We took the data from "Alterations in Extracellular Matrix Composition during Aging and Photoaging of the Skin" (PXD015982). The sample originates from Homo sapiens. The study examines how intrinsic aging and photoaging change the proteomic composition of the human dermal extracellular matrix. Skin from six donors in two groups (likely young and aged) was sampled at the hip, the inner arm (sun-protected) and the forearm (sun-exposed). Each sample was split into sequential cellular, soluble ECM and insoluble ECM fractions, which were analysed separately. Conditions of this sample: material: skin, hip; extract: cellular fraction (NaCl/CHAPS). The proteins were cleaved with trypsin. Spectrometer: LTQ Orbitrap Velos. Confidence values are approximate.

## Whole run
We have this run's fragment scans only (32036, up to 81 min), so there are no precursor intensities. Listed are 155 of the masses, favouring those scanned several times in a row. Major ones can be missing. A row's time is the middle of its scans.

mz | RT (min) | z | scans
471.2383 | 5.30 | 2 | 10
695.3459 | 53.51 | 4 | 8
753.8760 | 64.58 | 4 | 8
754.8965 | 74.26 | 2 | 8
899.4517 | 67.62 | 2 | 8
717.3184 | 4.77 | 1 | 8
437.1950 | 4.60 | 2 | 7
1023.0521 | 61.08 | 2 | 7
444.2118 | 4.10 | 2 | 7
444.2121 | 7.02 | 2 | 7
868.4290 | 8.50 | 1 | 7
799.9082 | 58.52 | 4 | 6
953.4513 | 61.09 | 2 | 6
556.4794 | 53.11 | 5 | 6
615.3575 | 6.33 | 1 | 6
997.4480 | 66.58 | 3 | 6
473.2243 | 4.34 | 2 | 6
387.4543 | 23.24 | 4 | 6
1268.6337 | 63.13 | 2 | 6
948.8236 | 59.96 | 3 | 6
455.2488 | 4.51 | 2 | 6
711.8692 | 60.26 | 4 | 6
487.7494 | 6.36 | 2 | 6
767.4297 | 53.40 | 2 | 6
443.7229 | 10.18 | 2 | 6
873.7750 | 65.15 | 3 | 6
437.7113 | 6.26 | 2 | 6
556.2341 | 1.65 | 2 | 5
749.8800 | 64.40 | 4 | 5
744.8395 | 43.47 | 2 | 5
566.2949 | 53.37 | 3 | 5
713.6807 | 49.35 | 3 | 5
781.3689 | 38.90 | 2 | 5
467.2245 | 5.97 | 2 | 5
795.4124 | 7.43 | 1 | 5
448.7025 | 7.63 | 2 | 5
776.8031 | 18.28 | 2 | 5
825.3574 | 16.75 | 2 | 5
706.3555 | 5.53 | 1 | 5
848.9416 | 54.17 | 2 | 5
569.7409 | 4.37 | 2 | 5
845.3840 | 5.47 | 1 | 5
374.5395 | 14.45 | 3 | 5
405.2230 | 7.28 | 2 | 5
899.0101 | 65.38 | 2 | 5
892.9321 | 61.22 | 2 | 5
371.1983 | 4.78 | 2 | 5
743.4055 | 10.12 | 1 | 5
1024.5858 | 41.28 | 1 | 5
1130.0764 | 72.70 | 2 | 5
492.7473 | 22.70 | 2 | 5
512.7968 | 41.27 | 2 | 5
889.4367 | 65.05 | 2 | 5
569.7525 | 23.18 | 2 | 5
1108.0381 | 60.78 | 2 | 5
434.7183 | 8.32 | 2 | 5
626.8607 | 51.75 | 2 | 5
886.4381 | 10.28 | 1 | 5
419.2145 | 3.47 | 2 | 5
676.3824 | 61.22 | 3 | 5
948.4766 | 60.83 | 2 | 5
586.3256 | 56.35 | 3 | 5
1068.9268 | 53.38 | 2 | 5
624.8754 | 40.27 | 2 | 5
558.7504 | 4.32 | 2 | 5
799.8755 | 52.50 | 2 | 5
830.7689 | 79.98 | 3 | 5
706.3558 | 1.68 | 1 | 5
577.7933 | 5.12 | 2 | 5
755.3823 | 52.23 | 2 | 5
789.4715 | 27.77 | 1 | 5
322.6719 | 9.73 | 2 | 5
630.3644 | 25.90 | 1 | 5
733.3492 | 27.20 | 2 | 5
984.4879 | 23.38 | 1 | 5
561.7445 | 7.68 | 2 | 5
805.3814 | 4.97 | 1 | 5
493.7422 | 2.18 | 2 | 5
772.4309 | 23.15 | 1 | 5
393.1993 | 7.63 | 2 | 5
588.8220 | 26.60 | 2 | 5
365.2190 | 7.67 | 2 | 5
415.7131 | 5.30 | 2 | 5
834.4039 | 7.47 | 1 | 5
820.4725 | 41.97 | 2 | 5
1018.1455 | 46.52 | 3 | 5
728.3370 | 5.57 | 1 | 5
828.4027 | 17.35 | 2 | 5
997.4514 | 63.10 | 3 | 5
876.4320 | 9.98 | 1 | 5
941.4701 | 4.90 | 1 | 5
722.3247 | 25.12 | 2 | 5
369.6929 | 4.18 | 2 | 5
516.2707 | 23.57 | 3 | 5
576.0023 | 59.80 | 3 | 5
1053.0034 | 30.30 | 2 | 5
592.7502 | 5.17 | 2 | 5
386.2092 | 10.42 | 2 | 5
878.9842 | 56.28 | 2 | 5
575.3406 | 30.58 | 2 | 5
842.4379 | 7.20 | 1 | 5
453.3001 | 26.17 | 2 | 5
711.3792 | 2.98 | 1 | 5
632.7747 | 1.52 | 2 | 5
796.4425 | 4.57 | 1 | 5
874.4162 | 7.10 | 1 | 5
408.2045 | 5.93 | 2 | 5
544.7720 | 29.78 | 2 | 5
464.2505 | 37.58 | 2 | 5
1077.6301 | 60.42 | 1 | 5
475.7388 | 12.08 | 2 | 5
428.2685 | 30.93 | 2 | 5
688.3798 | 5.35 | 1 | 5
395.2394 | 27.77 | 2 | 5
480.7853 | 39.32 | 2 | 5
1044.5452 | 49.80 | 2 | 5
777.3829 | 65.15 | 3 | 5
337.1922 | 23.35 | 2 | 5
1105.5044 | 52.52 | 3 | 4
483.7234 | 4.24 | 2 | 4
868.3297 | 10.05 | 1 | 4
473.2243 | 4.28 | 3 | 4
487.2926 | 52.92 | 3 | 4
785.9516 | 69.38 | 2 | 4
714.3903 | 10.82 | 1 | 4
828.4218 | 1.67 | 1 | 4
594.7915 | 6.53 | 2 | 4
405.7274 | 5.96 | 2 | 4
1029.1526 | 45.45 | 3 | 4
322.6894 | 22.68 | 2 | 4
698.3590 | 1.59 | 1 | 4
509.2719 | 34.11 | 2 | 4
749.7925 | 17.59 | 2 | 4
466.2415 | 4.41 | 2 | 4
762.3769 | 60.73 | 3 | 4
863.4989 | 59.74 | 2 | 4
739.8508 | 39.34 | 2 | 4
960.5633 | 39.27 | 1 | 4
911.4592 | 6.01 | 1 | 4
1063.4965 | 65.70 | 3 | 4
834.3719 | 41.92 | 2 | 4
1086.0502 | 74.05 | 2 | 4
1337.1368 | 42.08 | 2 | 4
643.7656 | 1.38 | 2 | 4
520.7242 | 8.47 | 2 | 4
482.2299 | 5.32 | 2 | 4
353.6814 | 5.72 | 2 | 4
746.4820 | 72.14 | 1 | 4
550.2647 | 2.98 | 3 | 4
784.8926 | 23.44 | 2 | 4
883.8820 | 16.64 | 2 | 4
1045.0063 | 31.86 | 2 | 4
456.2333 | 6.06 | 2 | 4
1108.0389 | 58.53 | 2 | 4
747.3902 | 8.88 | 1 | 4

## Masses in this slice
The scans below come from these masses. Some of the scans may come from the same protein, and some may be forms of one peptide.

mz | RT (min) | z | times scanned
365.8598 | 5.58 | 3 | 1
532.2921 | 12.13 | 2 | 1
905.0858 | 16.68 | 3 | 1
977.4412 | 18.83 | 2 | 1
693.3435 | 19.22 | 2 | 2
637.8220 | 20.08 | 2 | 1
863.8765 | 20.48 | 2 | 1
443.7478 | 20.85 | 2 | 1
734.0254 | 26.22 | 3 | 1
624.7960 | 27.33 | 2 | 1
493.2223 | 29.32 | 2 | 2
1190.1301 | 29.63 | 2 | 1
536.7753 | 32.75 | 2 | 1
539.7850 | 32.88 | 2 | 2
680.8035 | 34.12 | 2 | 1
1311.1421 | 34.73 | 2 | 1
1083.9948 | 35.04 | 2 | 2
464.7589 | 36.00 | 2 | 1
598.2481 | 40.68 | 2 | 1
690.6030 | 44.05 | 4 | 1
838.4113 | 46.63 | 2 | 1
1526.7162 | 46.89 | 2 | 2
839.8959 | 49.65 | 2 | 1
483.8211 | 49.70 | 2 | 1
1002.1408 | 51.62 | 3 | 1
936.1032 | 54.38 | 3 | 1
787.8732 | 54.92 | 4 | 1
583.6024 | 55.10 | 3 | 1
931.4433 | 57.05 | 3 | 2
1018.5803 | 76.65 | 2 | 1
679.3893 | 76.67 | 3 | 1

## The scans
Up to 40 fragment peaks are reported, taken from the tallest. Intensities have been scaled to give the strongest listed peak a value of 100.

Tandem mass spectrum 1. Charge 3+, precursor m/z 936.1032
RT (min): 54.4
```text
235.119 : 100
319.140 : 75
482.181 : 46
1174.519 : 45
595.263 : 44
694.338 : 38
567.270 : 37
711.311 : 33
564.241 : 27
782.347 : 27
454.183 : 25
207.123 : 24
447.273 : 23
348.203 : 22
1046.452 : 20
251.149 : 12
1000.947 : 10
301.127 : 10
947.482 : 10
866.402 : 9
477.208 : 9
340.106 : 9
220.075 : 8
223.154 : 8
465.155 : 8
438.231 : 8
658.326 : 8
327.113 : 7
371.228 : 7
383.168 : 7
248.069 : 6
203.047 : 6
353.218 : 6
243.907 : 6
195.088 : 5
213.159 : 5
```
Best match: C(cam)SPHLVLSALTSDNHGATYAFSGTHY
Match confidence: probable
Protein: Hemopexin (HPX, P02790)
Marked peaks:
mz,ion
235.119,internal PH
319.140,y2
482.181,b4
1174.519,y11
595.263,b5
694.338,b6
567.270,a5
711.311,y6
564.241,y5
782.347,y7
454.183,a4
207.123,internal PH-CO
447.273,internal PHLV
348.203,internal PHL
1046.452,y9
251.149,internal HL
301.127,y2-H2O
947.482,b9-H2O
477.208,y4
220.075,a2
223.154,internal HL-CO
327.113,b3-H2O
371.228,internal VLSA
383.168,internal SGTH
248.069,b2
195.088,internal HG
213.159,internal LV

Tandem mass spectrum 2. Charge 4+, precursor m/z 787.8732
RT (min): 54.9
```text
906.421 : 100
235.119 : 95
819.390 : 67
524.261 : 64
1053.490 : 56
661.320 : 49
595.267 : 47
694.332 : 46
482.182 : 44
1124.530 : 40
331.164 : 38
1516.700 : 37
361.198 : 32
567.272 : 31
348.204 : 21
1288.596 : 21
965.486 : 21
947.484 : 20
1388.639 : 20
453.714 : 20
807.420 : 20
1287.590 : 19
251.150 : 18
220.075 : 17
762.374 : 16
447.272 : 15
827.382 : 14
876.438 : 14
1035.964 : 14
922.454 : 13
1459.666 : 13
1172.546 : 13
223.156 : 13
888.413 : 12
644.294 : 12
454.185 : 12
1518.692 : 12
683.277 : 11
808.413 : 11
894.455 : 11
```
Against scan 1, this peptide measures about 342.18 Da heavier. Shared peaks include scan 1's b4, b5 and b6. Moved by the same mass: scan 1's y2 to 661.320 (y4 here), y4 to 819.390 (y6 here), y5 to 906.421 (y7 here), y6 to 1053.490 (y8 here), y7 to 1124.530 (y9 here).
Best match: C(cam)SPHLVLSALTSDNHGATYAFSGTHYWR
Match confidence: secure
Protein: Hemopexin (HPX, P02790)
Marked peaks:
mz,ion
906.421,y7
235.119,internal PH
819.390,y6
524.261,y3
1053.490,y8
661.320,y4
595.267,b5
694.332,b6
482.182,b4
1124.530,y9
331.164,y4 2+
1516.700,y13
361.198,y2
567.272,a5
348.204,internal PHL
1288.596,y10 isotope
965.486,b9
947.484,b9-H2O
1388.639,y11
453.714,y7 2+
807.420,b7
1287.590,y10
251.150,internal HL
220.075,a2
762.374,y5
447.272,internal PHLV
827.382,y14 2+
876.438,b8-H2O
1035.964,y18 2+
1459.666,y12
223.156,internal HL-CO
888.413,y7-H2O
644.294,y10 2+
454.185,a4
894.455,b8

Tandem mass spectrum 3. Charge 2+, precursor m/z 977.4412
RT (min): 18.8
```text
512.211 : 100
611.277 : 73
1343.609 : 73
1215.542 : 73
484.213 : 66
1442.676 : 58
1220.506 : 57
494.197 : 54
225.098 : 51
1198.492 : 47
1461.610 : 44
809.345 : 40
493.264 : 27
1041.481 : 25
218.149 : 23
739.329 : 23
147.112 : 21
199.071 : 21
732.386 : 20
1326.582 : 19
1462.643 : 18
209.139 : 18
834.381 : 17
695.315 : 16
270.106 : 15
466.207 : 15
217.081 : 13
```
Best match: DTASHVQSSPVQSDSSTAK, carrying a sodium ion in place of a proton (+21.982 Da) at an undetermined site
Match confidence: uncertain
Protein: Filaggrin (FLG, P20930), if the peptide is right
Marked peaks:
mz,ion
512.211,b5
611.277,b6
1343.609,y13
1215.542,y12
484.213,a5
1442.676,y14
494.197,b5-H2O
225.098,internal SH
1461.610,b14
809.345,b8-NH3
493.264,y5
1041.481,y10
218.149,y2
739.329,b7
147.112,y1
199.071,b2-H2O
1326.582,y13-NH3
270.106,b3-H2O
217.081,b2

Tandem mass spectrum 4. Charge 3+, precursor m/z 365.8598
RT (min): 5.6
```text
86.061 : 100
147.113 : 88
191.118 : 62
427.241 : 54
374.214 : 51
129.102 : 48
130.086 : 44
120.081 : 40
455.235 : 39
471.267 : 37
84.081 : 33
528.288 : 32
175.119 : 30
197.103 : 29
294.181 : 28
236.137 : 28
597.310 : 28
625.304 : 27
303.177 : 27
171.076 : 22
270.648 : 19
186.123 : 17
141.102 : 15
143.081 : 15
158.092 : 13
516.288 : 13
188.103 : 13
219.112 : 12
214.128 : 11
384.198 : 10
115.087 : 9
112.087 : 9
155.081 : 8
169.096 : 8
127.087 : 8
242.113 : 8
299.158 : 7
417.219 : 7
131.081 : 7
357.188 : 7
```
Best match: GRP(ox)GAP(ox)GPAGAR
Match confidence: favoured
Protein: Collagen alpha-1(I) chain (COL1A1, P02452), if the peptide is right
Marked peaks:
mz,ion
427.241,a5
374.214,y4
455.235,b5
471.267,y5
528.288,y6
175.119,y1
197.103,b2-NH3
236.137,y5 2+
597.310,a7
625.304,b7
303.177,y3
158.092,y1-NH3
214.128,b2
384.198,b4
112.087,immonium R-NH3
242.113,internal P(ox)GA
357.188,y4-NH3

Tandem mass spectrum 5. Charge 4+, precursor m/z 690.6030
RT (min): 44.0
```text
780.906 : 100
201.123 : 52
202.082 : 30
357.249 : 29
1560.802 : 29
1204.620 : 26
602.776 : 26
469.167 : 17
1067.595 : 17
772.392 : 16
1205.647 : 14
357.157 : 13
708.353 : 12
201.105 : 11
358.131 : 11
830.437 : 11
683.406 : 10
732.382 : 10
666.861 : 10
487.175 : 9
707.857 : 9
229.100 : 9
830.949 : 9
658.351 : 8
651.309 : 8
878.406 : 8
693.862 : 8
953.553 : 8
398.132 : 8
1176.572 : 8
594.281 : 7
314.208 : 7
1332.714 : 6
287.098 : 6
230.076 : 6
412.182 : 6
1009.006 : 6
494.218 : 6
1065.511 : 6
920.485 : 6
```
Best match: SLLSNVEGDNAVPMQHNNRPTQPLK
Match confidence: probable
Protein: Carbonic anhydrase 1 (CA1, P00915)
Marked peaks:
mz,ion
780.906,y13 2+
201.123,b2
202.082,internal SN
357.249,y3
1560.802,y13
1067.595,y9
772.392,y13-NH3 2+
357.157,internal PMQ
201.105,internal PM-CO
830.437,y14 2+
683.406,y6
732.382,y12 2+
666.861,y11 2+
229.100,internal PM
658.351,y11-NH3 2+
953.553,y8
314.208,b3
1332.714,y11
287.098,internal GDN
230.076,internal DN
1009.006,y18 2+
494.218,internal PMQH

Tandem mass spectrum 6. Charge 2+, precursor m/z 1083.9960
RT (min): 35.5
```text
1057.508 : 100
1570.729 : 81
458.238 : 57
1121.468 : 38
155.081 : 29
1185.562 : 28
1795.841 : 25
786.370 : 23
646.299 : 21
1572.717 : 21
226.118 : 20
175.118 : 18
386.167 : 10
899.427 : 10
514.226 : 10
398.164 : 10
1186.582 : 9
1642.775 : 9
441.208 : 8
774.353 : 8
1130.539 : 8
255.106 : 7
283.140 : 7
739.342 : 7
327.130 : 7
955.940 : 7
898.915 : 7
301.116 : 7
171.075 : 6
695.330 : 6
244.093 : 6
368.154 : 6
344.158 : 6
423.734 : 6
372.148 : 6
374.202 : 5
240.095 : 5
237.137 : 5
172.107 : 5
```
Best match: GDAGAPGAP(ox)GSQGAP(ox)GLQGMPGER
Match confidence: outside chance
Protein: Collagen alpha-1(I) chain (COL1A1, P02452), if the peptide is right
Marked peaks:
mz,ion
1057.508,y10
1570.729,y16
458.238,y4
155.081,internal PG
1185.562,y12
1795.841,y19
646.299,y6
226.118,internal GAP
175.118,y1
386.167,internal P(ox)GSQ
514.226,internal P(ox)GSQGA
441.208,y4-NH3
774.353,y7
283.140,internal GAPG
301.116,b4
171.075,internal P(ox)G
244.093,b3
344.158,y3-NH3
372.148,b5

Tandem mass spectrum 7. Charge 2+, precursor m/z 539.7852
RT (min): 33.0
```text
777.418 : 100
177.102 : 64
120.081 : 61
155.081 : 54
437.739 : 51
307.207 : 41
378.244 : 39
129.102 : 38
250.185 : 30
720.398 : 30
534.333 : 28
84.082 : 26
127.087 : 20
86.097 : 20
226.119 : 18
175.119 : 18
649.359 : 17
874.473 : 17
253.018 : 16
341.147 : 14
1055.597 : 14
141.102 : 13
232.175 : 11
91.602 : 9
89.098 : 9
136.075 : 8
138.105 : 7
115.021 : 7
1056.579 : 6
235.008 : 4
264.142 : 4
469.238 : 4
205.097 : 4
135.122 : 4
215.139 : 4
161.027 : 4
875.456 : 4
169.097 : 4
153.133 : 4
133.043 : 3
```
Best match: GFPGADGVAGPK(+6)
Match confidence: secure
Protein: Collagen alpha-1(I) chain (COL1A1, P02452)
Marked peaks:
mz,ion
777.418,y9
177.102,a2
120.081,immonium F
155.081,internal PG
437.739,y10 2+
307.207,y3
378.244,y4
250.185,y2
720.398,y8
534.333,y6
127.087,internal PG-CO
226.119,internal PGA
649.359,y7
874.473,y10
341.147,internal PGAD
232.175,y2-H2O
205.097,b2
135.122,y1-H2O
153.133,y1

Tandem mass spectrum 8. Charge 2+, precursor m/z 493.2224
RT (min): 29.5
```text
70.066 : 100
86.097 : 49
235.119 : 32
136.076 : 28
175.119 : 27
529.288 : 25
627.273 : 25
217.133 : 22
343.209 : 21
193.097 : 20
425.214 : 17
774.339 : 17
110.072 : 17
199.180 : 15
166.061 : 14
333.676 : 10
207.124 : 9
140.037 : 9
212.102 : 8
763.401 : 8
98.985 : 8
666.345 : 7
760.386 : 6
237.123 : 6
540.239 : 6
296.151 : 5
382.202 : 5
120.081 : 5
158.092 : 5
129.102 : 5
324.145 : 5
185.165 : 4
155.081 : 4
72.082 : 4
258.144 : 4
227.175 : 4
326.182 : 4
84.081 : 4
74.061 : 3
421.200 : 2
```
Best match: GGPFSDSYR
Match confidence: secure
Protein: Carbonic anhydrase 1 (CA1, P00915)
Marked peaks:
mz,ion
70.066,immonium P
136.076,immonium Y
175.119,y1
627.273,y5
425.214,y3
774.339,y6
212.102,b3
540.239,y4
120.081,immonium F
158.092,y1-NH3
155.081,internal GP
Further peaks fit a co-eluting peptide: GYPHWPAR [z=2] - y3 343.209, y4 529.288, y5 666.345, y6 763.401

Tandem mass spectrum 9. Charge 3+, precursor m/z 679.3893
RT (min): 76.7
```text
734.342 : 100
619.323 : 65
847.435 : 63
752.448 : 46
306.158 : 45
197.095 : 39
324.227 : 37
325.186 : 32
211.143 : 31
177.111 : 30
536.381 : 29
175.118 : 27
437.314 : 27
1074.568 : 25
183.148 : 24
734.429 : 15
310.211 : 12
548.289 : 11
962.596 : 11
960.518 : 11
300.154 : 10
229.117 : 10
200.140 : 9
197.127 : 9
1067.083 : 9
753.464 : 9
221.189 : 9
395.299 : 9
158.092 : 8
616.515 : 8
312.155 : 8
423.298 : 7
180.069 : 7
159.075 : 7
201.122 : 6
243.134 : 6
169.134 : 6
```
Best match: VPLLLSEPINIIDALEMR
Match confidence: secure
Protein: Apolipoprotein B-100 (APOB, P04114)
Marked peaks:
mz,ion
734.342,y6
619.323,y5
847.435,y7
752.448,b7
306.158,y2
324.227,internal PLL
325.186,internal PIN
211.143,internal PL
536.381,b5
175.118,y1
437.314,internal PLLL
1074.568,y9
183.148,internal PL-CO
310.211,b3
548.289,y4
962.596,b9
960.518,y8
300.154,internal IDA
229.117,internal ID
197.127,b2
395.299,a4
158.092,y1-NH3
423.298,b4
201.122,internal LS
243.134,internal LE
169.134,a2

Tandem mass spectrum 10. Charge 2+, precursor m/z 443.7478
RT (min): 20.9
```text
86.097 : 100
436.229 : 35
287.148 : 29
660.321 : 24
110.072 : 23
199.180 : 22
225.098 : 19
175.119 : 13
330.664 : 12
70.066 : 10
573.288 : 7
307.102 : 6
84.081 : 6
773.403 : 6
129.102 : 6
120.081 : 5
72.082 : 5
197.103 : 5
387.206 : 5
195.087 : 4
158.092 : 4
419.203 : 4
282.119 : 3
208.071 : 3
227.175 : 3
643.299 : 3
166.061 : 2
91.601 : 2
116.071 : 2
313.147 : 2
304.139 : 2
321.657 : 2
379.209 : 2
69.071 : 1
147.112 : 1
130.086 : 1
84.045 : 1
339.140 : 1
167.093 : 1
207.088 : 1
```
Best match: ILSHGGFR
Match confidence: secure
Protein: Interleukin enhancer-binding factor 2 (ILF2, Q12905)
Marked peaks:
mz,ion
86.097,immonium L/I
436.229,y4
287.148,y5 2+
660.321,y6
110.072,immonium H
199.180,a2
225.098,internal SH
175.119,y1
330.664,y6 2+
573.288,y5
773.403,y7
120.081,immonium F
197.103,internal SH-CO
387.206,y7 2+
195.087,internal HG
158.092,y1-NH3
419.203,y4-NH3
282.119,internal SHG
227.175,b2
643.299,y6-NH3
321.657,y6-H2O 2+
379.209,y3
339.140,internal SHGG
167.093,internal HG-CO
207.088,internal SH-H2O

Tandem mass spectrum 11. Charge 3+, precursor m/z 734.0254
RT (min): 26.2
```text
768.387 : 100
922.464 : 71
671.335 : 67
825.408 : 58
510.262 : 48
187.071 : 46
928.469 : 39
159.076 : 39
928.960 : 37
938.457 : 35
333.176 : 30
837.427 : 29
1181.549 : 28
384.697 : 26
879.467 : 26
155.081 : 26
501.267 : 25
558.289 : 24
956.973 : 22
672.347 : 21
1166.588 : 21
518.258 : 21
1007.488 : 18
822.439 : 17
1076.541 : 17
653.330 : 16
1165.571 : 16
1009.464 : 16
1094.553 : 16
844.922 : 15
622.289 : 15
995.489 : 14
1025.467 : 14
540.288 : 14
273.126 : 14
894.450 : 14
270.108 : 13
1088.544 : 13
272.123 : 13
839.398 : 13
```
Best match: GETGPAGRP(ox)GEVGPPGPP(ox)GPAGEK
Match confidence: uncertain
Protein: Collagen alpha-1(I) chain (COL1A1, P02452), if the peptide is right
Marked peaks:
mz,ion
768.387,y8
922.464,y10
671.335,y7
825.408,y9
510.262,y11 2+
187.071,b2
928.469,y20 2+
159.076,a2
333.176,y3
1181.549,b13
384.697,y8 2+
155.081,internal GP
501.267,y5
558.289,y6
956.973,y21 2+
1007.488,y22 2+
1076.541,y12
653.330,y7-H2O
1025.467,b11
270.108,b3-H2O
839.398,b9

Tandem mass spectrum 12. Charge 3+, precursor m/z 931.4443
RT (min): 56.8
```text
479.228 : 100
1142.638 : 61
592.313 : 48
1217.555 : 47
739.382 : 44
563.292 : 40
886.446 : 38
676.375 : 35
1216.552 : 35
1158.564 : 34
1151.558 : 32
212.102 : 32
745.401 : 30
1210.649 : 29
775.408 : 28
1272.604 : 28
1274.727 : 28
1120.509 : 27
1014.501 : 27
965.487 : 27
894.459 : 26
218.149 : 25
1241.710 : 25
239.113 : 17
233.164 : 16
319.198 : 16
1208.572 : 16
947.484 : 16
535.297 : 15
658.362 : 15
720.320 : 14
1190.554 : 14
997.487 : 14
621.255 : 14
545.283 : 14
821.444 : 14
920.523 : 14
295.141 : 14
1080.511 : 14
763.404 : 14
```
Best match: HTGPGILSMAN(deam)AGPNTNGSQFFIC(cam)TAK
Match confidence: secure
Protein: Peptidyl-prolyl cis-trans isomerase A (PPIA, P62937)
Marked peaks:
mz,ion
479.228,y4
592.313,y5
739.382,y6
563.292,b6
886.446,y7
676.375,b7
1158.564,y10
1151.558,b12
212.102,internal PN
745.401,b8-H2O
1272.604,y11
1014.501,y8
965.487,b10
894.459,b9
218.149,y2
239.113,b2
319.198,y3
1208.572,b13
947.484,b10-H2O
535.297,a6
658.362,b7-H2O
1190.554,b13-H2O
997.487,y8-NH3
545.283,b6-H2O
1080.511,b11
763.404,b8

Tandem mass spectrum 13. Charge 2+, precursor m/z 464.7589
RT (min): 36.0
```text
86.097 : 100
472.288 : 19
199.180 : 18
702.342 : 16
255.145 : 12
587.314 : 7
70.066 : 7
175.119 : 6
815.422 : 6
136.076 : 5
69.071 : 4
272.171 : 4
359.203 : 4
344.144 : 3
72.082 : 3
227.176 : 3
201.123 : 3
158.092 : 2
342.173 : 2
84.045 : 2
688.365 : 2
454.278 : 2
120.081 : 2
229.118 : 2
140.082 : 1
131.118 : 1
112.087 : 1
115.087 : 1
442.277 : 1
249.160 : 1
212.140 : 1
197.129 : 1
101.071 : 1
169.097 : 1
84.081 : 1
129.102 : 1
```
Best match: ILDDLSPR
Match confidence: secure
Protein: Inter-alpha-trypsin inhibitor heavy chain H4 (ITIH4, Q14624)
Marked peaks:
mz,ion
86.097,immonium L/I
472.288,y4
199.180,a2
702.342,y6
255.145,y2-NH3
587.314,y5
70.066,immonium P
175.119,y1
815.422,y7
272.171,y2
359.203,y3
344.144,internal LDD
227.176,b2
201.123,internal LS
158.092,y1-NH3
342.173,y3-NH3
454.278,y4-H2O
229.118,internal LD
112.087,immonium R-NH3

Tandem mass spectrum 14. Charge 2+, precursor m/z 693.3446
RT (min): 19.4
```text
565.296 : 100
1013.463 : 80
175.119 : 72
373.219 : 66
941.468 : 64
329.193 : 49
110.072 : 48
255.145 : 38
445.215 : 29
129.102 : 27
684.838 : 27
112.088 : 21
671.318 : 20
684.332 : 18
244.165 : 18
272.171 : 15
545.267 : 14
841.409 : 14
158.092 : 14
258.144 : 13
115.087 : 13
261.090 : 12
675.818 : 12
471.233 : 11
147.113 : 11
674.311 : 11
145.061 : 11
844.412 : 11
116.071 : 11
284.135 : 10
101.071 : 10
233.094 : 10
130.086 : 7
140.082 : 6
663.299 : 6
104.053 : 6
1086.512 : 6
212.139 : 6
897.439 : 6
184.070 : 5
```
Best match: GSGSRPGIEGDTPR
Match confidence: secure
Protein: Isoform LCRMP-4 of Dihydropyrimidinase-related protein 3 (DPYSL3, Q14195-2)
Marked peaks:
mz,ion
1013.463,b11
175.119,y1
373.219,y3
941.468,y9
255.145,y2-NH3
445.215,b5
684.838,precursor-H2O 2+ isotope
112.088,immonium R-NH3
684.332,precursor-H2O 2+
272.171,y2
545.267,y5
841.409,b9
158.092,y1-NH3
471.233,y9 2+
674.311,y6
145.061,b2
844.412,y8
184.070,b3-H2O

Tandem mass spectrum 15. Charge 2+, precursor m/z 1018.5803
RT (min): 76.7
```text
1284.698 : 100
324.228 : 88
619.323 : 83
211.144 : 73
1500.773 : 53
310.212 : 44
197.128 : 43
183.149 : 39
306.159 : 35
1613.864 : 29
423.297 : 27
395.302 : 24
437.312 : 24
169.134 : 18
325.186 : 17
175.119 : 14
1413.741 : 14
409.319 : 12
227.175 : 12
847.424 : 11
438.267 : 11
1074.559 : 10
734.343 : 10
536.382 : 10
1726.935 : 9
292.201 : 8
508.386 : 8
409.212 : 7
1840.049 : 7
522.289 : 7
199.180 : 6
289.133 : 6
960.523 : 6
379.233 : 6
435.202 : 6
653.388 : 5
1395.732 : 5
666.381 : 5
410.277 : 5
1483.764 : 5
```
The same neutral mass as scan 9, at another charge and at about the same time. Shared peaks include scan 9's b4, b5, y1, y2, y5, y6, y8 and y9.
Best match: VPLLLSEPINIIDALEMR
Match confidence: secure
Protein: Apolipoprotein B-100 (APOB, P04114)
Marked peaks:
mz,ion
1284.698,y11
324.228,internal PLL
619.323,y5
211.144,internal PL
1500.773,y13
310.212,b3
197.128,b2
183.149,internal PL-CO
306.159,y2
1613.864,y14
423.297,b4
395.302,a4
437.312,internal PLLL
169.134,a2
325.186,internal PIN
175.119,y1
1413.741,y12
227.175,internal LL
1074.559,y9
734.343,y6
536.382,b5
1726.935,y15
292.201,b3-H2O
508.386,a5
199.180,internal LL-CO
289.133,y2-NH3
960.523,y8
435.202,y3
653.388,internal PLLLSE
1395.732,y12-H2O
666.381,internal PINIID

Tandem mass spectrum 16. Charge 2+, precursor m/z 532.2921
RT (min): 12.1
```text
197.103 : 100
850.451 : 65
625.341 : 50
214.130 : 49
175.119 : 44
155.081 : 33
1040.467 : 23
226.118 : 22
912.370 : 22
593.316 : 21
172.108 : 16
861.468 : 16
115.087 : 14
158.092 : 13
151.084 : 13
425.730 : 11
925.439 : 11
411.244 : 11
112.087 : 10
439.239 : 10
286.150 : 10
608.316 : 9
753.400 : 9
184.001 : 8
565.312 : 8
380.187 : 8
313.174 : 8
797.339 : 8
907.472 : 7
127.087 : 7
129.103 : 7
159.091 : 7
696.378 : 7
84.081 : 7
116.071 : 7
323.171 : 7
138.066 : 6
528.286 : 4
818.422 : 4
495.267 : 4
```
Best match: GRPGAPGPAGAR
Match confidence: secure
Protein: Collagen alpha-1(I) chain (COL1A1, P02452)
Marked peaks:
mz,ion
197.103,b2-NH3
850.451,y10
625.341,y7
214.130,b2
175.119,y1
155.081,internal PG
226.118,internal PGA
593.316,b7
158.092,y1-NH3
425.730,y10 2+
411.244,a5
112.087,immonium R-NH3
439.239,b5
286.150,y3-NH3
608.316,y7-NH3
753.400,y9
313.174,y7 2+
127.087,internal PG-CO
696.378,y8
323.171,internal PGAP
528.286,y6
818.422,b10
495.267,y11-NH3 2+

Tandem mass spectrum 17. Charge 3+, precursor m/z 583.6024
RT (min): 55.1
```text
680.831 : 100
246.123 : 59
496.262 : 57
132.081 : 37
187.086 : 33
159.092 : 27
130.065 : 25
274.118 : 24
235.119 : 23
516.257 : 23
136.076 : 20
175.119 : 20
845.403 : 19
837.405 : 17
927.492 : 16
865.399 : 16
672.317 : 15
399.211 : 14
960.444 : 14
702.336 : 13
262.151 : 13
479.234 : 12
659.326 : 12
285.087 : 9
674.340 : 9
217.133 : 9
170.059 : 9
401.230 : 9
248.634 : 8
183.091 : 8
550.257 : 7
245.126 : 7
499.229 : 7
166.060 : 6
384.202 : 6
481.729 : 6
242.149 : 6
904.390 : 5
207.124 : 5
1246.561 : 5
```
Best match: SWDPFRDWYPHSR
Match confidence: secure
Protein: Heat shock protein beta-1 (HSPB1, P04792)
Marked peaks:
mz,ion
680.831,y10 2+
246.123,a2
496.262,y4
159.092,immonium W
274.118,b2
235.119,internal PH
516.257,internal DPFR
136.076,immonium Y
175.119,y1
845.403,y6
865.399,internal PFRDWY
672.317,y10-NH3 2+
399.211,y3
702.336,internal PFRDW
262.151,y2
479.234,y4-NH3
659.326,y5
401.230,internal PFR
248.634,y4 2+
550.257,y8-NH3 2+
245.126,y2-NH3
904.390,b7
207.124,internal PH-CO
1246.561,y9-NH3

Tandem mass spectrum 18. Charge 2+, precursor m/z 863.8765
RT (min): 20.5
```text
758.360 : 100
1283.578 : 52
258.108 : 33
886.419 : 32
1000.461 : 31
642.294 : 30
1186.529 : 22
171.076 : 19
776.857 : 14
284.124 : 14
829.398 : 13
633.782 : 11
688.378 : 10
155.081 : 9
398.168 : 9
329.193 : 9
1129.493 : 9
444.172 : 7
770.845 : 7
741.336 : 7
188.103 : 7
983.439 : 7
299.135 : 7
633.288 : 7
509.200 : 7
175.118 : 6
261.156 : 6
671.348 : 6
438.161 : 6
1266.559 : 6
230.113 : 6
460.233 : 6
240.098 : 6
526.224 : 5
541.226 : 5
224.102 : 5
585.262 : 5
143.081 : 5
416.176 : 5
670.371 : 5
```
Best match: GEP(ox)GSPGENGAP(ox)GQMGPR
Match confidence: favoured
Protein: Collagen alpha-1(I) chain (COL1A1, P02452), if the peptide is right
Marked peaks:
mz,ion
758.360,y7
1283.578,y13
258.108,internal P(ox)GS
886.419,y9
1000.461,y10
642.294,y13 2+
1186.529,y12
171.076,internal P(ox)G
284.124,internal PGE
829.398,y8
633.782,y13-NH3 2+
155.081,internal PG
398.168,internal PGEN
329.193,y3
444.172,b5
770.845,y16 2+
741.336,y7-NH3
983.439,y10-NH3
299.135,internal P(ox)GQ
633.288,y13-H2O 2+
175.118,y1
1266.559,y13-NH3
460.233,y4
240.098,internal P(ox)GS-H2O
526.224,internal PGENGA
541.226,b6
143.081,internal P(ox)G-CO
416.176,a5

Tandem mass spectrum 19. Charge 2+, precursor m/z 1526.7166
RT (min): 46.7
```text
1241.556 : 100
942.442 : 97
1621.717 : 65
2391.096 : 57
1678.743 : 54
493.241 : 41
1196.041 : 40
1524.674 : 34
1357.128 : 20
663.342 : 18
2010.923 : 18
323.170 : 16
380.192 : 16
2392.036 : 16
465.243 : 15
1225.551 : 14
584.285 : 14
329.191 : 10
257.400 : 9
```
Best match: GLP(ox)GPPGAPGPQGFQGPPGEP(ox)GEP(ox)GASGPMGPR
Match confidence: outside chance
Protein: Collagen alpha-1(I) chain (COL1A1, P02452), if the peptide is right
Marked peaks:
mz,ion
1241.556,y13
942.442,y10
1621.717,y17
1678.743,y18
493.241,internal P(ox)GPPGA
1524.674,y16
663.342,b8
323.170,b4-H2O
380.192,internal PGPQ
329.191,y3

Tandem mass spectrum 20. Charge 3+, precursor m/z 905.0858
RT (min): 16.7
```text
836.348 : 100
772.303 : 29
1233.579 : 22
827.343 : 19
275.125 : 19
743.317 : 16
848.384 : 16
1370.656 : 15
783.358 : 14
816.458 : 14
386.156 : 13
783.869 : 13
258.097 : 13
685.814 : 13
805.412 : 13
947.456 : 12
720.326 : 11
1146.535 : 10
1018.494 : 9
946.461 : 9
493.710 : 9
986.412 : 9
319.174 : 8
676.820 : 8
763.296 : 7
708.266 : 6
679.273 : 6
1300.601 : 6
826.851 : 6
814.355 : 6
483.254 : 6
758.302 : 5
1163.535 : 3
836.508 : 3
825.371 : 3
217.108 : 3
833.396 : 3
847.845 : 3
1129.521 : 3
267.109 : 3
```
Best match: HHEASTHADISRHSQ(deam)AVQGQSEGSR
Match confidence: uncertain
Runners-up: HHEASTHADISRHSQAVQGQSEGSR with an M+1 precursor - outside chance
The extra dalton could be deamidation or an isotope peak.
Protein: Filaggrin (FLG, P20930)
Marked peaks for the first candidate:
mz,ion
275.125,b2
848.384,y8
386.156,b3-H2O
783.869,b14 2+
947.456,y9
720.326,y7
1146.535,y22-H2O 2+
1018.494,y10
493.710,b9 2+
986.412,b9
319.174,y3
1129.521,y11-H2O

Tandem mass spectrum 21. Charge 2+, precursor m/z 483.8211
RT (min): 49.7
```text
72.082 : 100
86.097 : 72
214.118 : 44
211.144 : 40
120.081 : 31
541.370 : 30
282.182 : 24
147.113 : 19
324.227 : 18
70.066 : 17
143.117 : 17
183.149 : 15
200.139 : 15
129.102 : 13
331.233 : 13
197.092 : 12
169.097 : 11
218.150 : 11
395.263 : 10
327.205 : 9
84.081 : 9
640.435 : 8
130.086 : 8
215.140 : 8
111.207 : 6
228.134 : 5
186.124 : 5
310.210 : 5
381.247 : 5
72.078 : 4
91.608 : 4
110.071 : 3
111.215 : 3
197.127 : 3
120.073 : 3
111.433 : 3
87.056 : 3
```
Best match: VNIVPLIAK
Match confidence: favoured
Runners-up: VNIIPVIAK - outside chance; VNIVPILAK - outside chance
Protein: Septin-5 (SEPTIN5, Q99719) (or a close relative), if the peptide is right
Marked peaks for the first candidate:
mz,ion
72.082,immonium V
86.097,immonium L/I
214.118,b2
211.144,internal PL
541.370,y5
147.113,y1
324.227,internal PLI
70.066,immonium P
183.149,internal PL-CO
200.139,y2-H2O
129.102,y1-H2O
331.233,y3
197.092,b2-NH3
218.150,y2
395.263,internal PLIA
327.205,b3
84.081,immonium K-NH3
640.435,y6
130.086,y1-NH3
228.134,internal NI
186.124,a2
310.210,internal IVP
197.127,internal VP
87.056,immonium N

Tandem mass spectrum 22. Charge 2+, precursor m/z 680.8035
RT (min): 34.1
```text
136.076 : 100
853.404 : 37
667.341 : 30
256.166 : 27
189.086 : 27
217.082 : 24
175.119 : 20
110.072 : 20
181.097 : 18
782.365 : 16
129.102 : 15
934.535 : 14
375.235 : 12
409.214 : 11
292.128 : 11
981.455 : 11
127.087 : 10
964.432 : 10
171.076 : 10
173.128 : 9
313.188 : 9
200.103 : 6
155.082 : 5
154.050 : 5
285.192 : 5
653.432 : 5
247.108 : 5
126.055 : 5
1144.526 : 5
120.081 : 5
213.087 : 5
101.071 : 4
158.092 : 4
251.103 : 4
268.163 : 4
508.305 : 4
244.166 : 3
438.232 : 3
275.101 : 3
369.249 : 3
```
Best match: SEYQADYESLR
Match confidence: secure
Protein: Apolipoprotein B-100 (APOB, P04114)
Marked peaks:
mz,ion
136.076,immonium Y
853.404,y7
667.341,y5
189.086,a2
217.082,b2
175.119,y1
782.365,y6
375.235,y3
292.128,internal YQ
981.455,y8
964.432,y8-NH3
200.103,internal QA
1144.526,y9
101.071,immonium Q
158.092,y1-NH3

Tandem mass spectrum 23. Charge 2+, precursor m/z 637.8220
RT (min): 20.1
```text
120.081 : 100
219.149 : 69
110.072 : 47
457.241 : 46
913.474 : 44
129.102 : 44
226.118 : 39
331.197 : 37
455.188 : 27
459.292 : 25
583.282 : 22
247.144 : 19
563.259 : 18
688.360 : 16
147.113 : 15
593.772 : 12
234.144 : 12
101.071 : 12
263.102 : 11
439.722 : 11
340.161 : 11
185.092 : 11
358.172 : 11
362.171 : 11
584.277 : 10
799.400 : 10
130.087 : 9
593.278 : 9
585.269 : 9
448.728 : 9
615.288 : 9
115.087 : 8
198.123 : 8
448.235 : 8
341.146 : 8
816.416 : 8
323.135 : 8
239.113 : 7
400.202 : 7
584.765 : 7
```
Best match: VFDPQNDKPSK
Match confidence: secure
Protein: Actin-related protein 2/3 complex subunit 3 (ARPC3, O15145)
Marked peaks:
mz,ion
120.081,immonium F
219.149,a2
457.241,y8 2+
913.474,y8
129.102,y1-H2O
226.118,internal PQ
331.197,y3
455.188,internal DPQN
459.292,y4
583.282,internal PQNDK
247.144,b2
688.360,y6
147.113,y1
234.144,y2
101.071,immonium Q
263.102,internal FD
340.161,internal PQN
185.092,internal PS
358.172,internal NDK
362.171,b3
799.400,y7-NH3
130.087,y1-NH3
448.728,y8-NH3 2+
198.123,internal PQ-CO
448.235,y8-H2O 2+
341.146,internal DPQ
816.416,y7
400.202,y7-NH3 2+

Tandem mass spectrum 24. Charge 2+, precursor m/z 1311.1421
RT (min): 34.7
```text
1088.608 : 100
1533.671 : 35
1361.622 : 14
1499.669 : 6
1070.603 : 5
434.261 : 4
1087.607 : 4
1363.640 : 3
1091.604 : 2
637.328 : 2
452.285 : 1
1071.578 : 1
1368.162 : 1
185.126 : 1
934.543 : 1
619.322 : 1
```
Best match: SADNQEYFERHRWPPVWYLK
Match confidence: uncertain
Protein: Rho-related BTB domain-containing protein 1 (RHOBTB1, O94844), if the peptide is right
Marked peaks:
mz,ion
1088.608,y8
1533.671,b12
1071.578,y8-NH3

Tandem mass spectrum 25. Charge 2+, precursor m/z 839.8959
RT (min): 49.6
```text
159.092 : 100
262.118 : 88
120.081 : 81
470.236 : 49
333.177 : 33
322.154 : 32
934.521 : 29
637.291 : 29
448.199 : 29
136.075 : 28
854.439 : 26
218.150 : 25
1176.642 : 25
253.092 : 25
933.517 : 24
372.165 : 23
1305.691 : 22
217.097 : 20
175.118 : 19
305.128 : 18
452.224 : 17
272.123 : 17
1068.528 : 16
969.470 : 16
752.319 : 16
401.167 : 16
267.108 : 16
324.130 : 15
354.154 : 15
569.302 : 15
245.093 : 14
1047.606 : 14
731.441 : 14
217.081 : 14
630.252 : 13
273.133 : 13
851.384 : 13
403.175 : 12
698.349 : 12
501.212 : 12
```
Best match: FNWYVDGVEVHN(deam)AK
Match confidence: probable
Protein: Immunoglobulin gamma-1 heavy chain (P0DOX5) (or a close relative)
Marked peaks:
mz,ion
159.092,immonium W
262.118,b2
120.081,immonium F
470.236,y4
333.177,y3
448.199,b3
136.075,immonium Y
854.439,y8
218.150,y2
253.092,internal HN(deam)
452.224,y4-H2O
272.123,internal VDG
1068.528,y10
969.470,y9
401.167,internal DGVE
324.130,internal HN(deam)A
569.302,y5
245.093,b2-NH3
698.349,y6

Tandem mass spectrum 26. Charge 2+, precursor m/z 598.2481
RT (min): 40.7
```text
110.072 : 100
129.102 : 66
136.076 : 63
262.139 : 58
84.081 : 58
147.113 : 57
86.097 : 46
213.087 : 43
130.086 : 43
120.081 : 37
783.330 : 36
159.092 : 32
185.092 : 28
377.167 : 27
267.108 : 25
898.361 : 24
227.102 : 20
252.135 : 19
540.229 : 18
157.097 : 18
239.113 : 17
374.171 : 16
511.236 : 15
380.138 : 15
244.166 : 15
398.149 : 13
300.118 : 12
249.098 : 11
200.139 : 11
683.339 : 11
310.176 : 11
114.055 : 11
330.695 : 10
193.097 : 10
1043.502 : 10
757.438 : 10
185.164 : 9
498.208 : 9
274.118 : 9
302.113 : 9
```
Best match: (ac)-ASPDWGYDDK
Match confidence: secure
Protein: Carbonic anhydrase 1 (CA1, P00915)
Marked peaks:
mz,ion
129.102,y1-H2O
136.076,immonium Y
262.139,y2
84.081,immonium K-NH3
147.113,y1
130.086,y1-NH3
783.330,y6
159.092,immonium W
377.167,y3
898.361,y7
540.229,y4
300.118,internal SPD
114.055,b1
498.208,y8 2+

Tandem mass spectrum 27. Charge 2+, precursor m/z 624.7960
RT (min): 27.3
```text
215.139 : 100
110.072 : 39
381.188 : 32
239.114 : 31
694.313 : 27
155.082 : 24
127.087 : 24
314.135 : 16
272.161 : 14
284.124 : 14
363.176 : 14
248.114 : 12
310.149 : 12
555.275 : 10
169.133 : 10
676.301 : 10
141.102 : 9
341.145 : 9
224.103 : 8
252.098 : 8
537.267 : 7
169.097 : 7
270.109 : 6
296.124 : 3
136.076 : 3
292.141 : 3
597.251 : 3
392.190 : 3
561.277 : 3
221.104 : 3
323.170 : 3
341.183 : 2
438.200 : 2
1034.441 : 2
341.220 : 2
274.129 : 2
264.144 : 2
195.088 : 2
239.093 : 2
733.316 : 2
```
Best match: HTAAPTDPADGPV
Match confidence: secure
Protein: Proteolipid protein 2 (PLP2, Q04941)
Marked peaks:
mz,ion
215.139,y2
110.072,immonium H
381.188,b4
239.114,b2
694.313,b7
155.082,internal GP
127.087,internal GP-CO
314.135,internal PTD
272.161,y3
284.124,internal DPA
363.176,b4-H2O
310.149,b3
555.275,y6
676.301,b7-H2O
141.102,internal AP-CO
341.145,internal PADG
537.267,y6-H2O
169.097,internal AP
270.109,internal DGP
296.124,internal PTD-H2O
292.141,b3-H2O
597.251,internal PTDPAD
561.277,b6-H2O
221.104,b2-H2O
341.183,internal TAAP
438.200,internal PADGP
1034.441,b11

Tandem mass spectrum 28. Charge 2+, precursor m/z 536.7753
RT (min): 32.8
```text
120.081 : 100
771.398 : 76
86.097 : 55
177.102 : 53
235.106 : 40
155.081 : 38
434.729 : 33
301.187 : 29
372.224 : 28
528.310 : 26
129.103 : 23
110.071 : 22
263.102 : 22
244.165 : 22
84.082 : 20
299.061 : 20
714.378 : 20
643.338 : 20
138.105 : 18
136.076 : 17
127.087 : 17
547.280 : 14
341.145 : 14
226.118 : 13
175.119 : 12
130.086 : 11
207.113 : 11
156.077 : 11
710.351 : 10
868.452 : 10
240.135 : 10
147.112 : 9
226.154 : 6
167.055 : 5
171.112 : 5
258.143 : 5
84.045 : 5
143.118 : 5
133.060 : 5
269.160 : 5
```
Against scan 7, this peptide measures about 6.02 Da lighter. Moved by the same mass: that scan's y1 to 147.112, y2 to 244.165, y3 to 301.187, y4 to 372.224, y6 to 528.310.
Best match: GFPGADGVAGPK
Match confidence: secure
Protein: Collagen alpha-1(I) chain (COL1A1, P02452)
Marked peaks:
mz,ion
120.081,immonium F
771.398,y9
177.102,a2
155.081,internal PG
434.729,y10 2+
301.187,y3
372.224,y4
528.310,y6
129.103,y1-H2O
244.165,y2
84.082,immonium K-NH3
714.378,y8
643.338,y7
127.087,internal PG-CO
341.145,internal PGAD
226.118,internal PGA
130.086,y1-NH3
868.452,y10
147.112,y1
226.154,y2-H2O
171.112,internal VA
143.118,internal VA-CO

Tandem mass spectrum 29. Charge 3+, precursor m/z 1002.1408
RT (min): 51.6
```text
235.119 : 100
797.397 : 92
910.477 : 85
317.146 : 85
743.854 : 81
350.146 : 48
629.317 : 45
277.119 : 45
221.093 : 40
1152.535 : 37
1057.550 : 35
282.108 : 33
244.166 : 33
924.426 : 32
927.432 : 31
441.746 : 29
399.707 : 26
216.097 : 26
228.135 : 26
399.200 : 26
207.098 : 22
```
Best match: YGVKPHDIFEANDLFENTNHTQVQST
Match confidence: probable
Protein: Calponin-1 (CNN1, P51911)
Marked peaks:
mz,ion
235.119,internal PH
797.397,b7
910.477,b8
317.146,y3-H2O
743.854,b13 2+
350.146,internal PHD
629.317,b11 2+
277.119,internal FE
221.093,b2
1057.550,b9
216.097,internal NT
228.135,internal QV
399.200,b7 2+
207.098,y2

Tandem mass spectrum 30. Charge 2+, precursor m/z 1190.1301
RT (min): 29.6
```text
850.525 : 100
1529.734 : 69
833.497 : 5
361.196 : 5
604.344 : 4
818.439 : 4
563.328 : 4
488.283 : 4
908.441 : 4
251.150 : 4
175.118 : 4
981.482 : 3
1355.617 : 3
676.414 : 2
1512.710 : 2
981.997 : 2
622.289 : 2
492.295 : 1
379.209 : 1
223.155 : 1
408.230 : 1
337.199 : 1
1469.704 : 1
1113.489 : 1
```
Best match: RLEAAFRSTPPGMDLSLAPPPR
Match confidence: uncertain
Protein: Class E basic helix-loop-helix protein 22 (BHLHE22, Q8NFJ8), if the peptide is right
Marked peaks:
mz,ion
850.525,y8
1529.734,b14
833.497,y8-NH3
175.118,y1
1512.710,b14-NH3
981.997,y19-H2O 2+

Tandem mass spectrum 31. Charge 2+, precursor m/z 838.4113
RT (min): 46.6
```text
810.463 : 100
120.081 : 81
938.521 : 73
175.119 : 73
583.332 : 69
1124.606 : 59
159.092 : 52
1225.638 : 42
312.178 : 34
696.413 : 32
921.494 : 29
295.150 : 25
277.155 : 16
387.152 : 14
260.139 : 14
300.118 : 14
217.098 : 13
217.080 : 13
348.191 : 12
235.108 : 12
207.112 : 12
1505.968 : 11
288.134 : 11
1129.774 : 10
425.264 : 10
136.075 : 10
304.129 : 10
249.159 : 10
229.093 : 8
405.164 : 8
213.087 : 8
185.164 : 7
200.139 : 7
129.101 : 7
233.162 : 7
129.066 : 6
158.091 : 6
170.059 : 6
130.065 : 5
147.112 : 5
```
Best match: FSSETWQNLGTLHR
Match confidence: secure
Protein: Putative protein-lysine deacylase ABHD14B (ABHD14B, Q96IU4)
Marked peaks:
mz,ion
810.463,y7
120.081,immonium F
938.521,y8
175.119,y1
583.332,y5
1124.606,y9
159.092,immonium W
1225.638,y10
312.178,y2
696.413,y6
921.494,y8-NH3
295.150,y2-NH3
260.139,internal TW-CO
217.098,b2-H2O
217.080,internal SE
235.108,b2
207.112,a2
288.134,internal TW
425.264,y3
304.129,b3-H2O
405.164,internal SSET
158.091,y1-NH3

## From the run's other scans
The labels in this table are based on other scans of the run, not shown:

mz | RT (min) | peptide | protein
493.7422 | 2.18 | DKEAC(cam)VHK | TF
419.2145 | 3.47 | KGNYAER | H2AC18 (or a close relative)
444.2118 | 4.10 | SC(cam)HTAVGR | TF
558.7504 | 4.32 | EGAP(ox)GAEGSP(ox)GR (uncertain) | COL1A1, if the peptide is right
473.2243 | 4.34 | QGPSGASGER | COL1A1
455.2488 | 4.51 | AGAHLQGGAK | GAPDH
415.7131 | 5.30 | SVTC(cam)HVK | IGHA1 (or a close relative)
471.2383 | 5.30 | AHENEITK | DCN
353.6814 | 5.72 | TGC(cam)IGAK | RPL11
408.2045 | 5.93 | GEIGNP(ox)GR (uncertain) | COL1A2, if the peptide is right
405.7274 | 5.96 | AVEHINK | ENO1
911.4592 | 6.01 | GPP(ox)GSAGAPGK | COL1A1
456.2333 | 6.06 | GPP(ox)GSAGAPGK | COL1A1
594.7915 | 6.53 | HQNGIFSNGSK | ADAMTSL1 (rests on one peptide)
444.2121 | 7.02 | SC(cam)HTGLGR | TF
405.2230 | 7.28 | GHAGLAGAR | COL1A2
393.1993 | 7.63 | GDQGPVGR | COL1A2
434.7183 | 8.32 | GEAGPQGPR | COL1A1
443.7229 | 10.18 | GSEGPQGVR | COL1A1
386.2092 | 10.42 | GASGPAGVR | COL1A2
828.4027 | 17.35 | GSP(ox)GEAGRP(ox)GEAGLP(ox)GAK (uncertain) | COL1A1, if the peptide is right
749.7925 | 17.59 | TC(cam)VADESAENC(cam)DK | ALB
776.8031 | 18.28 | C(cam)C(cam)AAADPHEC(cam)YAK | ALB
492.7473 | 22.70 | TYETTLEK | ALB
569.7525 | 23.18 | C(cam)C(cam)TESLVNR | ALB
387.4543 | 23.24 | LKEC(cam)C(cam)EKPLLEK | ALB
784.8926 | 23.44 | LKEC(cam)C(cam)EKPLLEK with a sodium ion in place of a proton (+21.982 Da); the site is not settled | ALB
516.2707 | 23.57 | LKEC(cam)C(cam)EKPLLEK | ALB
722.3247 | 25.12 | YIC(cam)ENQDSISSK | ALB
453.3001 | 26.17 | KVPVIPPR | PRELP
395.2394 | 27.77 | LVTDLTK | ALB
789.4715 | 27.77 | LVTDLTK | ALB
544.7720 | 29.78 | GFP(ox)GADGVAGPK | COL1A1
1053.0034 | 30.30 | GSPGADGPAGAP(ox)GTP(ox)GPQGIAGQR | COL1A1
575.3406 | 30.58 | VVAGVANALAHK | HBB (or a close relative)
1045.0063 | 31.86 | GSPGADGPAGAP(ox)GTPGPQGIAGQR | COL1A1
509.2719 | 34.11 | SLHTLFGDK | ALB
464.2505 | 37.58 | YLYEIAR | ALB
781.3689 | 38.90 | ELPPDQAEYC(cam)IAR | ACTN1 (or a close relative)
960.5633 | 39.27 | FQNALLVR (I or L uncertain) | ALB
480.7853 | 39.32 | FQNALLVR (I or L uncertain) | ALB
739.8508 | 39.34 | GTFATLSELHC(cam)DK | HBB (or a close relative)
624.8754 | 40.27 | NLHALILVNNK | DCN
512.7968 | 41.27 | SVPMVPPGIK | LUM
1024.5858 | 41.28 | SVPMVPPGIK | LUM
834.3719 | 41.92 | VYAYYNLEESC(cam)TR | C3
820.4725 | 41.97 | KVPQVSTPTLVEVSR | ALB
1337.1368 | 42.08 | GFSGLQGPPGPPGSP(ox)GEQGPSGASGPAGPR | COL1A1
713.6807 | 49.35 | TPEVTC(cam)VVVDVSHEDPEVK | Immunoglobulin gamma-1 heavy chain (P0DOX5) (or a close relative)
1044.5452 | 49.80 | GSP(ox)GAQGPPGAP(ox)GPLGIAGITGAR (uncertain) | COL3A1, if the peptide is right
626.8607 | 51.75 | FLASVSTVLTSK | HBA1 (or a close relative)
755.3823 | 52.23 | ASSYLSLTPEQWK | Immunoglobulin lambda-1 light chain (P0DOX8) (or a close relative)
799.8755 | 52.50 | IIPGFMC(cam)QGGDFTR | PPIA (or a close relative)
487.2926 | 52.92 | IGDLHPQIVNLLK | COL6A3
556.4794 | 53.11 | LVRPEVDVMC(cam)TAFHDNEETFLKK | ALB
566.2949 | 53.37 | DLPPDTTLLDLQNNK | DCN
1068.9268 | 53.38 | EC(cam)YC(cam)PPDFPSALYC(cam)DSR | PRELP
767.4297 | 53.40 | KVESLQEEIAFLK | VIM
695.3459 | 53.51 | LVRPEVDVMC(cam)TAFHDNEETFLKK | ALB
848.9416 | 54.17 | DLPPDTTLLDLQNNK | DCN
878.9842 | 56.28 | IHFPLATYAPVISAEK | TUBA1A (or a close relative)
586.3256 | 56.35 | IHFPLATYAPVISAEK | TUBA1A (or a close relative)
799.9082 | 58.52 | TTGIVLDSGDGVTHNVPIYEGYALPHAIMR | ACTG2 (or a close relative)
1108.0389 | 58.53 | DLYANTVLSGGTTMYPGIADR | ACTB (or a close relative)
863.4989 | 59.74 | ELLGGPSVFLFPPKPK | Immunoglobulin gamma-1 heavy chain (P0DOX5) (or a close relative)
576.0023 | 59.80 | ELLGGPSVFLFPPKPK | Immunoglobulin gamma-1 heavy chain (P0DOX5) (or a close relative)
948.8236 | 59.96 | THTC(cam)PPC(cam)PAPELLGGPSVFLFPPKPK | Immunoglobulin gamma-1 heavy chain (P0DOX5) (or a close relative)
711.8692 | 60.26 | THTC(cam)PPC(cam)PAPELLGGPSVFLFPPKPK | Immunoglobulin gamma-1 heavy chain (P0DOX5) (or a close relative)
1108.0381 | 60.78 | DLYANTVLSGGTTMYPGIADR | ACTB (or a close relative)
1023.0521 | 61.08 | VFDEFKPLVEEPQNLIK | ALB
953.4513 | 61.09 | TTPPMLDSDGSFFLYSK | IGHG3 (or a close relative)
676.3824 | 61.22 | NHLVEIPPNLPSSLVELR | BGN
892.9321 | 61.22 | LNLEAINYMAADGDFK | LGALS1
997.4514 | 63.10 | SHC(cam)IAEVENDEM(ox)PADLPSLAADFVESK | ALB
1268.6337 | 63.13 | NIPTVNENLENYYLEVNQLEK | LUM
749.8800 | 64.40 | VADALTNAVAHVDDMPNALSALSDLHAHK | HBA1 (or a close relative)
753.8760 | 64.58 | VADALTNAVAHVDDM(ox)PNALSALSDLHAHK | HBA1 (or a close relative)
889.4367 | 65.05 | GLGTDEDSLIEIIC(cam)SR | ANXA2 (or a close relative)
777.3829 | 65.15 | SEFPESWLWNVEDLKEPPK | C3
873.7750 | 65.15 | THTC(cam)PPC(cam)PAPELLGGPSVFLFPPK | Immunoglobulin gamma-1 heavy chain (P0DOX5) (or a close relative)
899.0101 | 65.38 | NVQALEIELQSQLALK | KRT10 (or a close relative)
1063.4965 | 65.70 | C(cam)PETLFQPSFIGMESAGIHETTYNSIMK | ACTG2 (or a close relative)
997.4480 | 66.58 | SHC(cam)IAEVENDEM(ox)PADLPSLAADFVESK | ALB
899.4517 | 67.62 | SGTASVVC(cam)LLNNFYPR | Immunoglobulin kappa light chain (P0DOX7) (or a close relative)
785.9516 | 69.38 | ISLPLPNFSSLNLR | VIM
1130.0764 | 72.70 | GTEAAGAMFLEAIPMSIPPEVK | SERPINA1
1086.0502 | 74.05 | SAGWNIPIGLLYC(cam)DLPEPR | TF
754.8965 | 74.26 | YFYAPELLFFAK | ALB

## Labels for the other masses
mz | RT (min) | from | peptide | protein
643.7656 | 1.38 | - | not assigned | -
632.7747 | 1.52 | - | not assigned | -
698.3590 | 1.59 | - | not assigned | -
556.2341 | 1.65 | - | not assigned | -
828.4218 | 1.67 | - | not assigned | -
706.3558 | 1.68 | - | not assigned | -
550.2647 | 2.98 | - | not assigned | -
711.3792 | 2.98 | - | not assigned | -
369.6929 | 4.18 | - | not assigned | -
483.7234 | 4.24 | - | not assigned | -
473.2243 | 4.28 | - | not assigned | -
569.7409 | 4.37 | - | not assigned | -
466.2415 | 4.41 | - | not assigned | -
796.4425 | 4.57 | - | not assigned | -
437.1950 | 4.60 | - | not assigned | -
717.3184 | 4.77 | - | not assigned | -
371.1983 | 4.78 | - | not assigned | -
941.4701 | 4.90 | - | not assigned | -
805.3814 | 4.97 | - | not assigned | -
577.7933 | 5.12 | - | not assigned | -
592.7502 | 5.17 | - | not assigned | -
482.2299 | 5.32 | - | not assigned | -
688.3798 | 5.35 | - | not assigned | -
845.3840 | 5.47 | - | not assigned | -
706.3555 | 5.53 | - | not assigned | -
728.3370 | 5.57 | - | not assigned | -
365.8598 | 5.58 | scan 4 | GRP(ox)GAP(ox)GPAGAR (uncertain) | COL1A1, if the peptide is right
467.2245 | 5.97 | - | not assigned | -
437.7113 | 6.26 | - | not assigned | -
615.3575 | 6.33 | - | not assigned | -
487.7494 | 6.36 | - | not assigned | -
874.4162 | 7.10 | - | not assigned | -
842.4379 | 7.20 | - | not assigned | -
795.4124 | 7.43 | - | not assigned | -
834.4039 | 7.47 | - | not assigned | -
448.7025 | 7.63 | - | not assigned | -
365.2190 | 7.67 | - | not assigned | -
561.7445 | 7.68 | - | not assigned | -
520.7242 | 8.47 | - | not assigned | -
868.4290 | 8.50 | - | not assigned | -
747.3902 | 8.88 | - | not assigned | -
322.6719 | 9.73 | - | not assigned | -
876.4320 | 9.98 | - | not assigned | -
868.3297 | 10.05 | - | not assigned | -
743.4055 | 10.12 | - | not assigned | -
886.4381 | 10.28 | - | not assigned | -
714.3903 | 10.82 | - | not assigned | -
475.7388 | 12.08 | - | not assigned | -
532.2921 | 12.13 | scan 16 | GRPGAPGPAGAR | COL1A1
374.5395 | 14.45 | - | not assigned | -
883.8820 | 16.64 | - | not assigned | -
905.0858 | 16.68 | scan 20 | HHEASTHADISRHSQ(deam)AVQGQSEGSR (uncertain) | FLG
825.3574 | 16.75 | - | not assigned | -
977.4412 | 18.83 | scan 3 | DTASHVQSSPVQSDSSTAK + a sodium ion in place of a proton (+21.982 Da) (site open) (only a guess) | FLG, if the peptide is right
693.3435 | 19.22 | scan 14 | GSGSRPGIEGDTPR | DPYSL3
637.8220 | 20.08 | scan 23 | VFDPQNDKPSK | ARPC3
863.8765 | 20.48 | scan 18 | GEP(ox)GSPGENGAP(ox)GQMGPR (uncertain) | COL1A1, if the peptide is right
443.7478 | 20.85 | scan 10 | ILSHGGFR | ILF2
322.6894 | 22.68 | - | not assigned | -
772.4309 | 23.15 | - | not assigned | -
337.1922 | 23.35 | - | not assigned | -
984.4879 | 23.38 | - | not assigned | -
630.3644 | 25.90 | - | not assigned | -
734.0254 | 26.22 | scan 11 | GETGPAGRP(ox)GEVGPPGPP(ox)GPAGEK (uncertain) | COL1A1, if the peptide is right
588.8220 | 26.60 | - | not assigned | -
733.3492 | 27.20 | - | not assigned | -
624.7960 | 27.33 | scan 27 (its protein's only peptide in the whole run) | HTAAPTDPADGPV | PLP2 (rests on one peptide)
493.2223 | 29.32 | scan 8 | GGPFSDSYR | CA1
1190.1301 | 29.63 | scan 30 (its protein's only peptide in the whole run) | RLEAAFRSTPPGMDLSLAPPPR (only a guess) | BHLHE22, if the peptide is right (rests on one peptide)
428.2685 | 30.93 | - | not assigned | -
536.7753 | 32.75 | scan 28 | GFPGADGVAGPK | COL1A1
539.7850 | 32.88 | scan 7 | GFPGADGVAGPK(+6) | COL1A1
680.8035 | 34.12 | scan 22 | SEYQADYESLR | APOB
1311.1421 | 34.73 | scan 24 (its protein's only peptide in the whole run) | SADNQEYFERHRWPPVWYLK (uncertain) | RHOBTB1, if the peptide is right (rests on one peptide)
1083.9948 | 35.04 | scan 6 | GDAGAPGAP(ox)GSQGAP(ox)GLQGMPGER (only a guess) | COL1A1, if the peptide is right
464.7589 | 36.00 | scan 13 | ILDDLSPR | ITIH4
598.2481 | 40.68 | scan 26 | (ac)-ASPDWGYDDK | CA1
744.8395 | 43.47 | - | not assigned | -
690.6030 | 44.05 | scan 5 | SLLSNVEGDNAVPMQHNNRPTQPLK | CA1
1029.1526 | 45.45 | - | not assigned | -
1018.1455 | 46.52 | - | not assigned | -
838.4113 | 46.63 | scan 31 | FSSETWQNLGTLHR | ABHD14B
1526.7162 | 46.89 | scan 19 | GLP(ox)GPPGAPGPQGFQGPPGEP(ox)GEP(ox)GASGPMGPR (only a guess) | COL1A1, if the peptide is right
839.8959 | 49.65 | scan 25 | FNWYVDGVEVHN(deam)AK | Immunoglobulin gamma-1 heavy chain (P0DOX5) (or a close relative)
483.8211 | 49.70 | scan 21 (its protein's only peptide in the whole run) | VNIVPLIAK (uncertain) | SEPTIN5 (or a close relative), if the peptide is right (rests on one peptide)
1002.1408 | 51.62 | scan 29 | YGVKPHDIFEANDLFENTNHTQVQST | CNN1
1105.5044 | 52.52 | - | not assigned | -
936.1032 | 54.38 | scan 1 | C(cam)SPHLVLSALTSDNHGATYAFSGTHY | HPX
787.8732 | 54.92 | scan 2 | C(cam)SPHLVLSALTSDNHGATYAFSGTHYWR | HPX
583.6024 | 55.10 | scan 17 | SWDPFRDWYPHSR | HSPB1
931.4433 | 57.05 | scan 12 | HTGPGILSMAN(deam)AGPNTNGSQFFIC(cam)TAK | PPIA
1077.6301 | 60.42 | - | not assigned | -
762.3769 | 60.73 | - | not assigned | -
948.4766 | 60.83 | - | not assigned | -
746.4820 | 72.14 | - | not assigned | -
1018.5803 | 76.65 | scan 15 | VPLLLSEPINIIDALEMR | APOB
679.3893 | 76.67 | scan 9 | VPLLLSEPINIIDALEMR | APOB
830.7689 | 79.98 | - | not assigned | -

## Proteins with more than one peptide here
- Scans 1 and 2: 2 peptides of Hemopexin (HPX, P02790). These scans cover residues 257-284 of its 462 residues.
- Scans 5, 8 and 26: 3 peptides of Carbonic anhydrase 1 (CA1, P00915). These scans cover residues 2-11, 82-90 and 229-253 of its 261 residues.
- Scans 7, 16 and 28: 2 peptides of Collagen alpha-1(I) chain (COL1A1, P02452). These scans cover residues 311-322 and 494-505 of its 1464 residues. Scans 4, 6, 11, 18 and 19 may belong here too.
- Scans 9, 15 and 22: 2 peptides of Apolipoprotein B-100 (APOB, P04114). These scans cover residues 1600-1610 and 2026-2043 of its 4563 residues.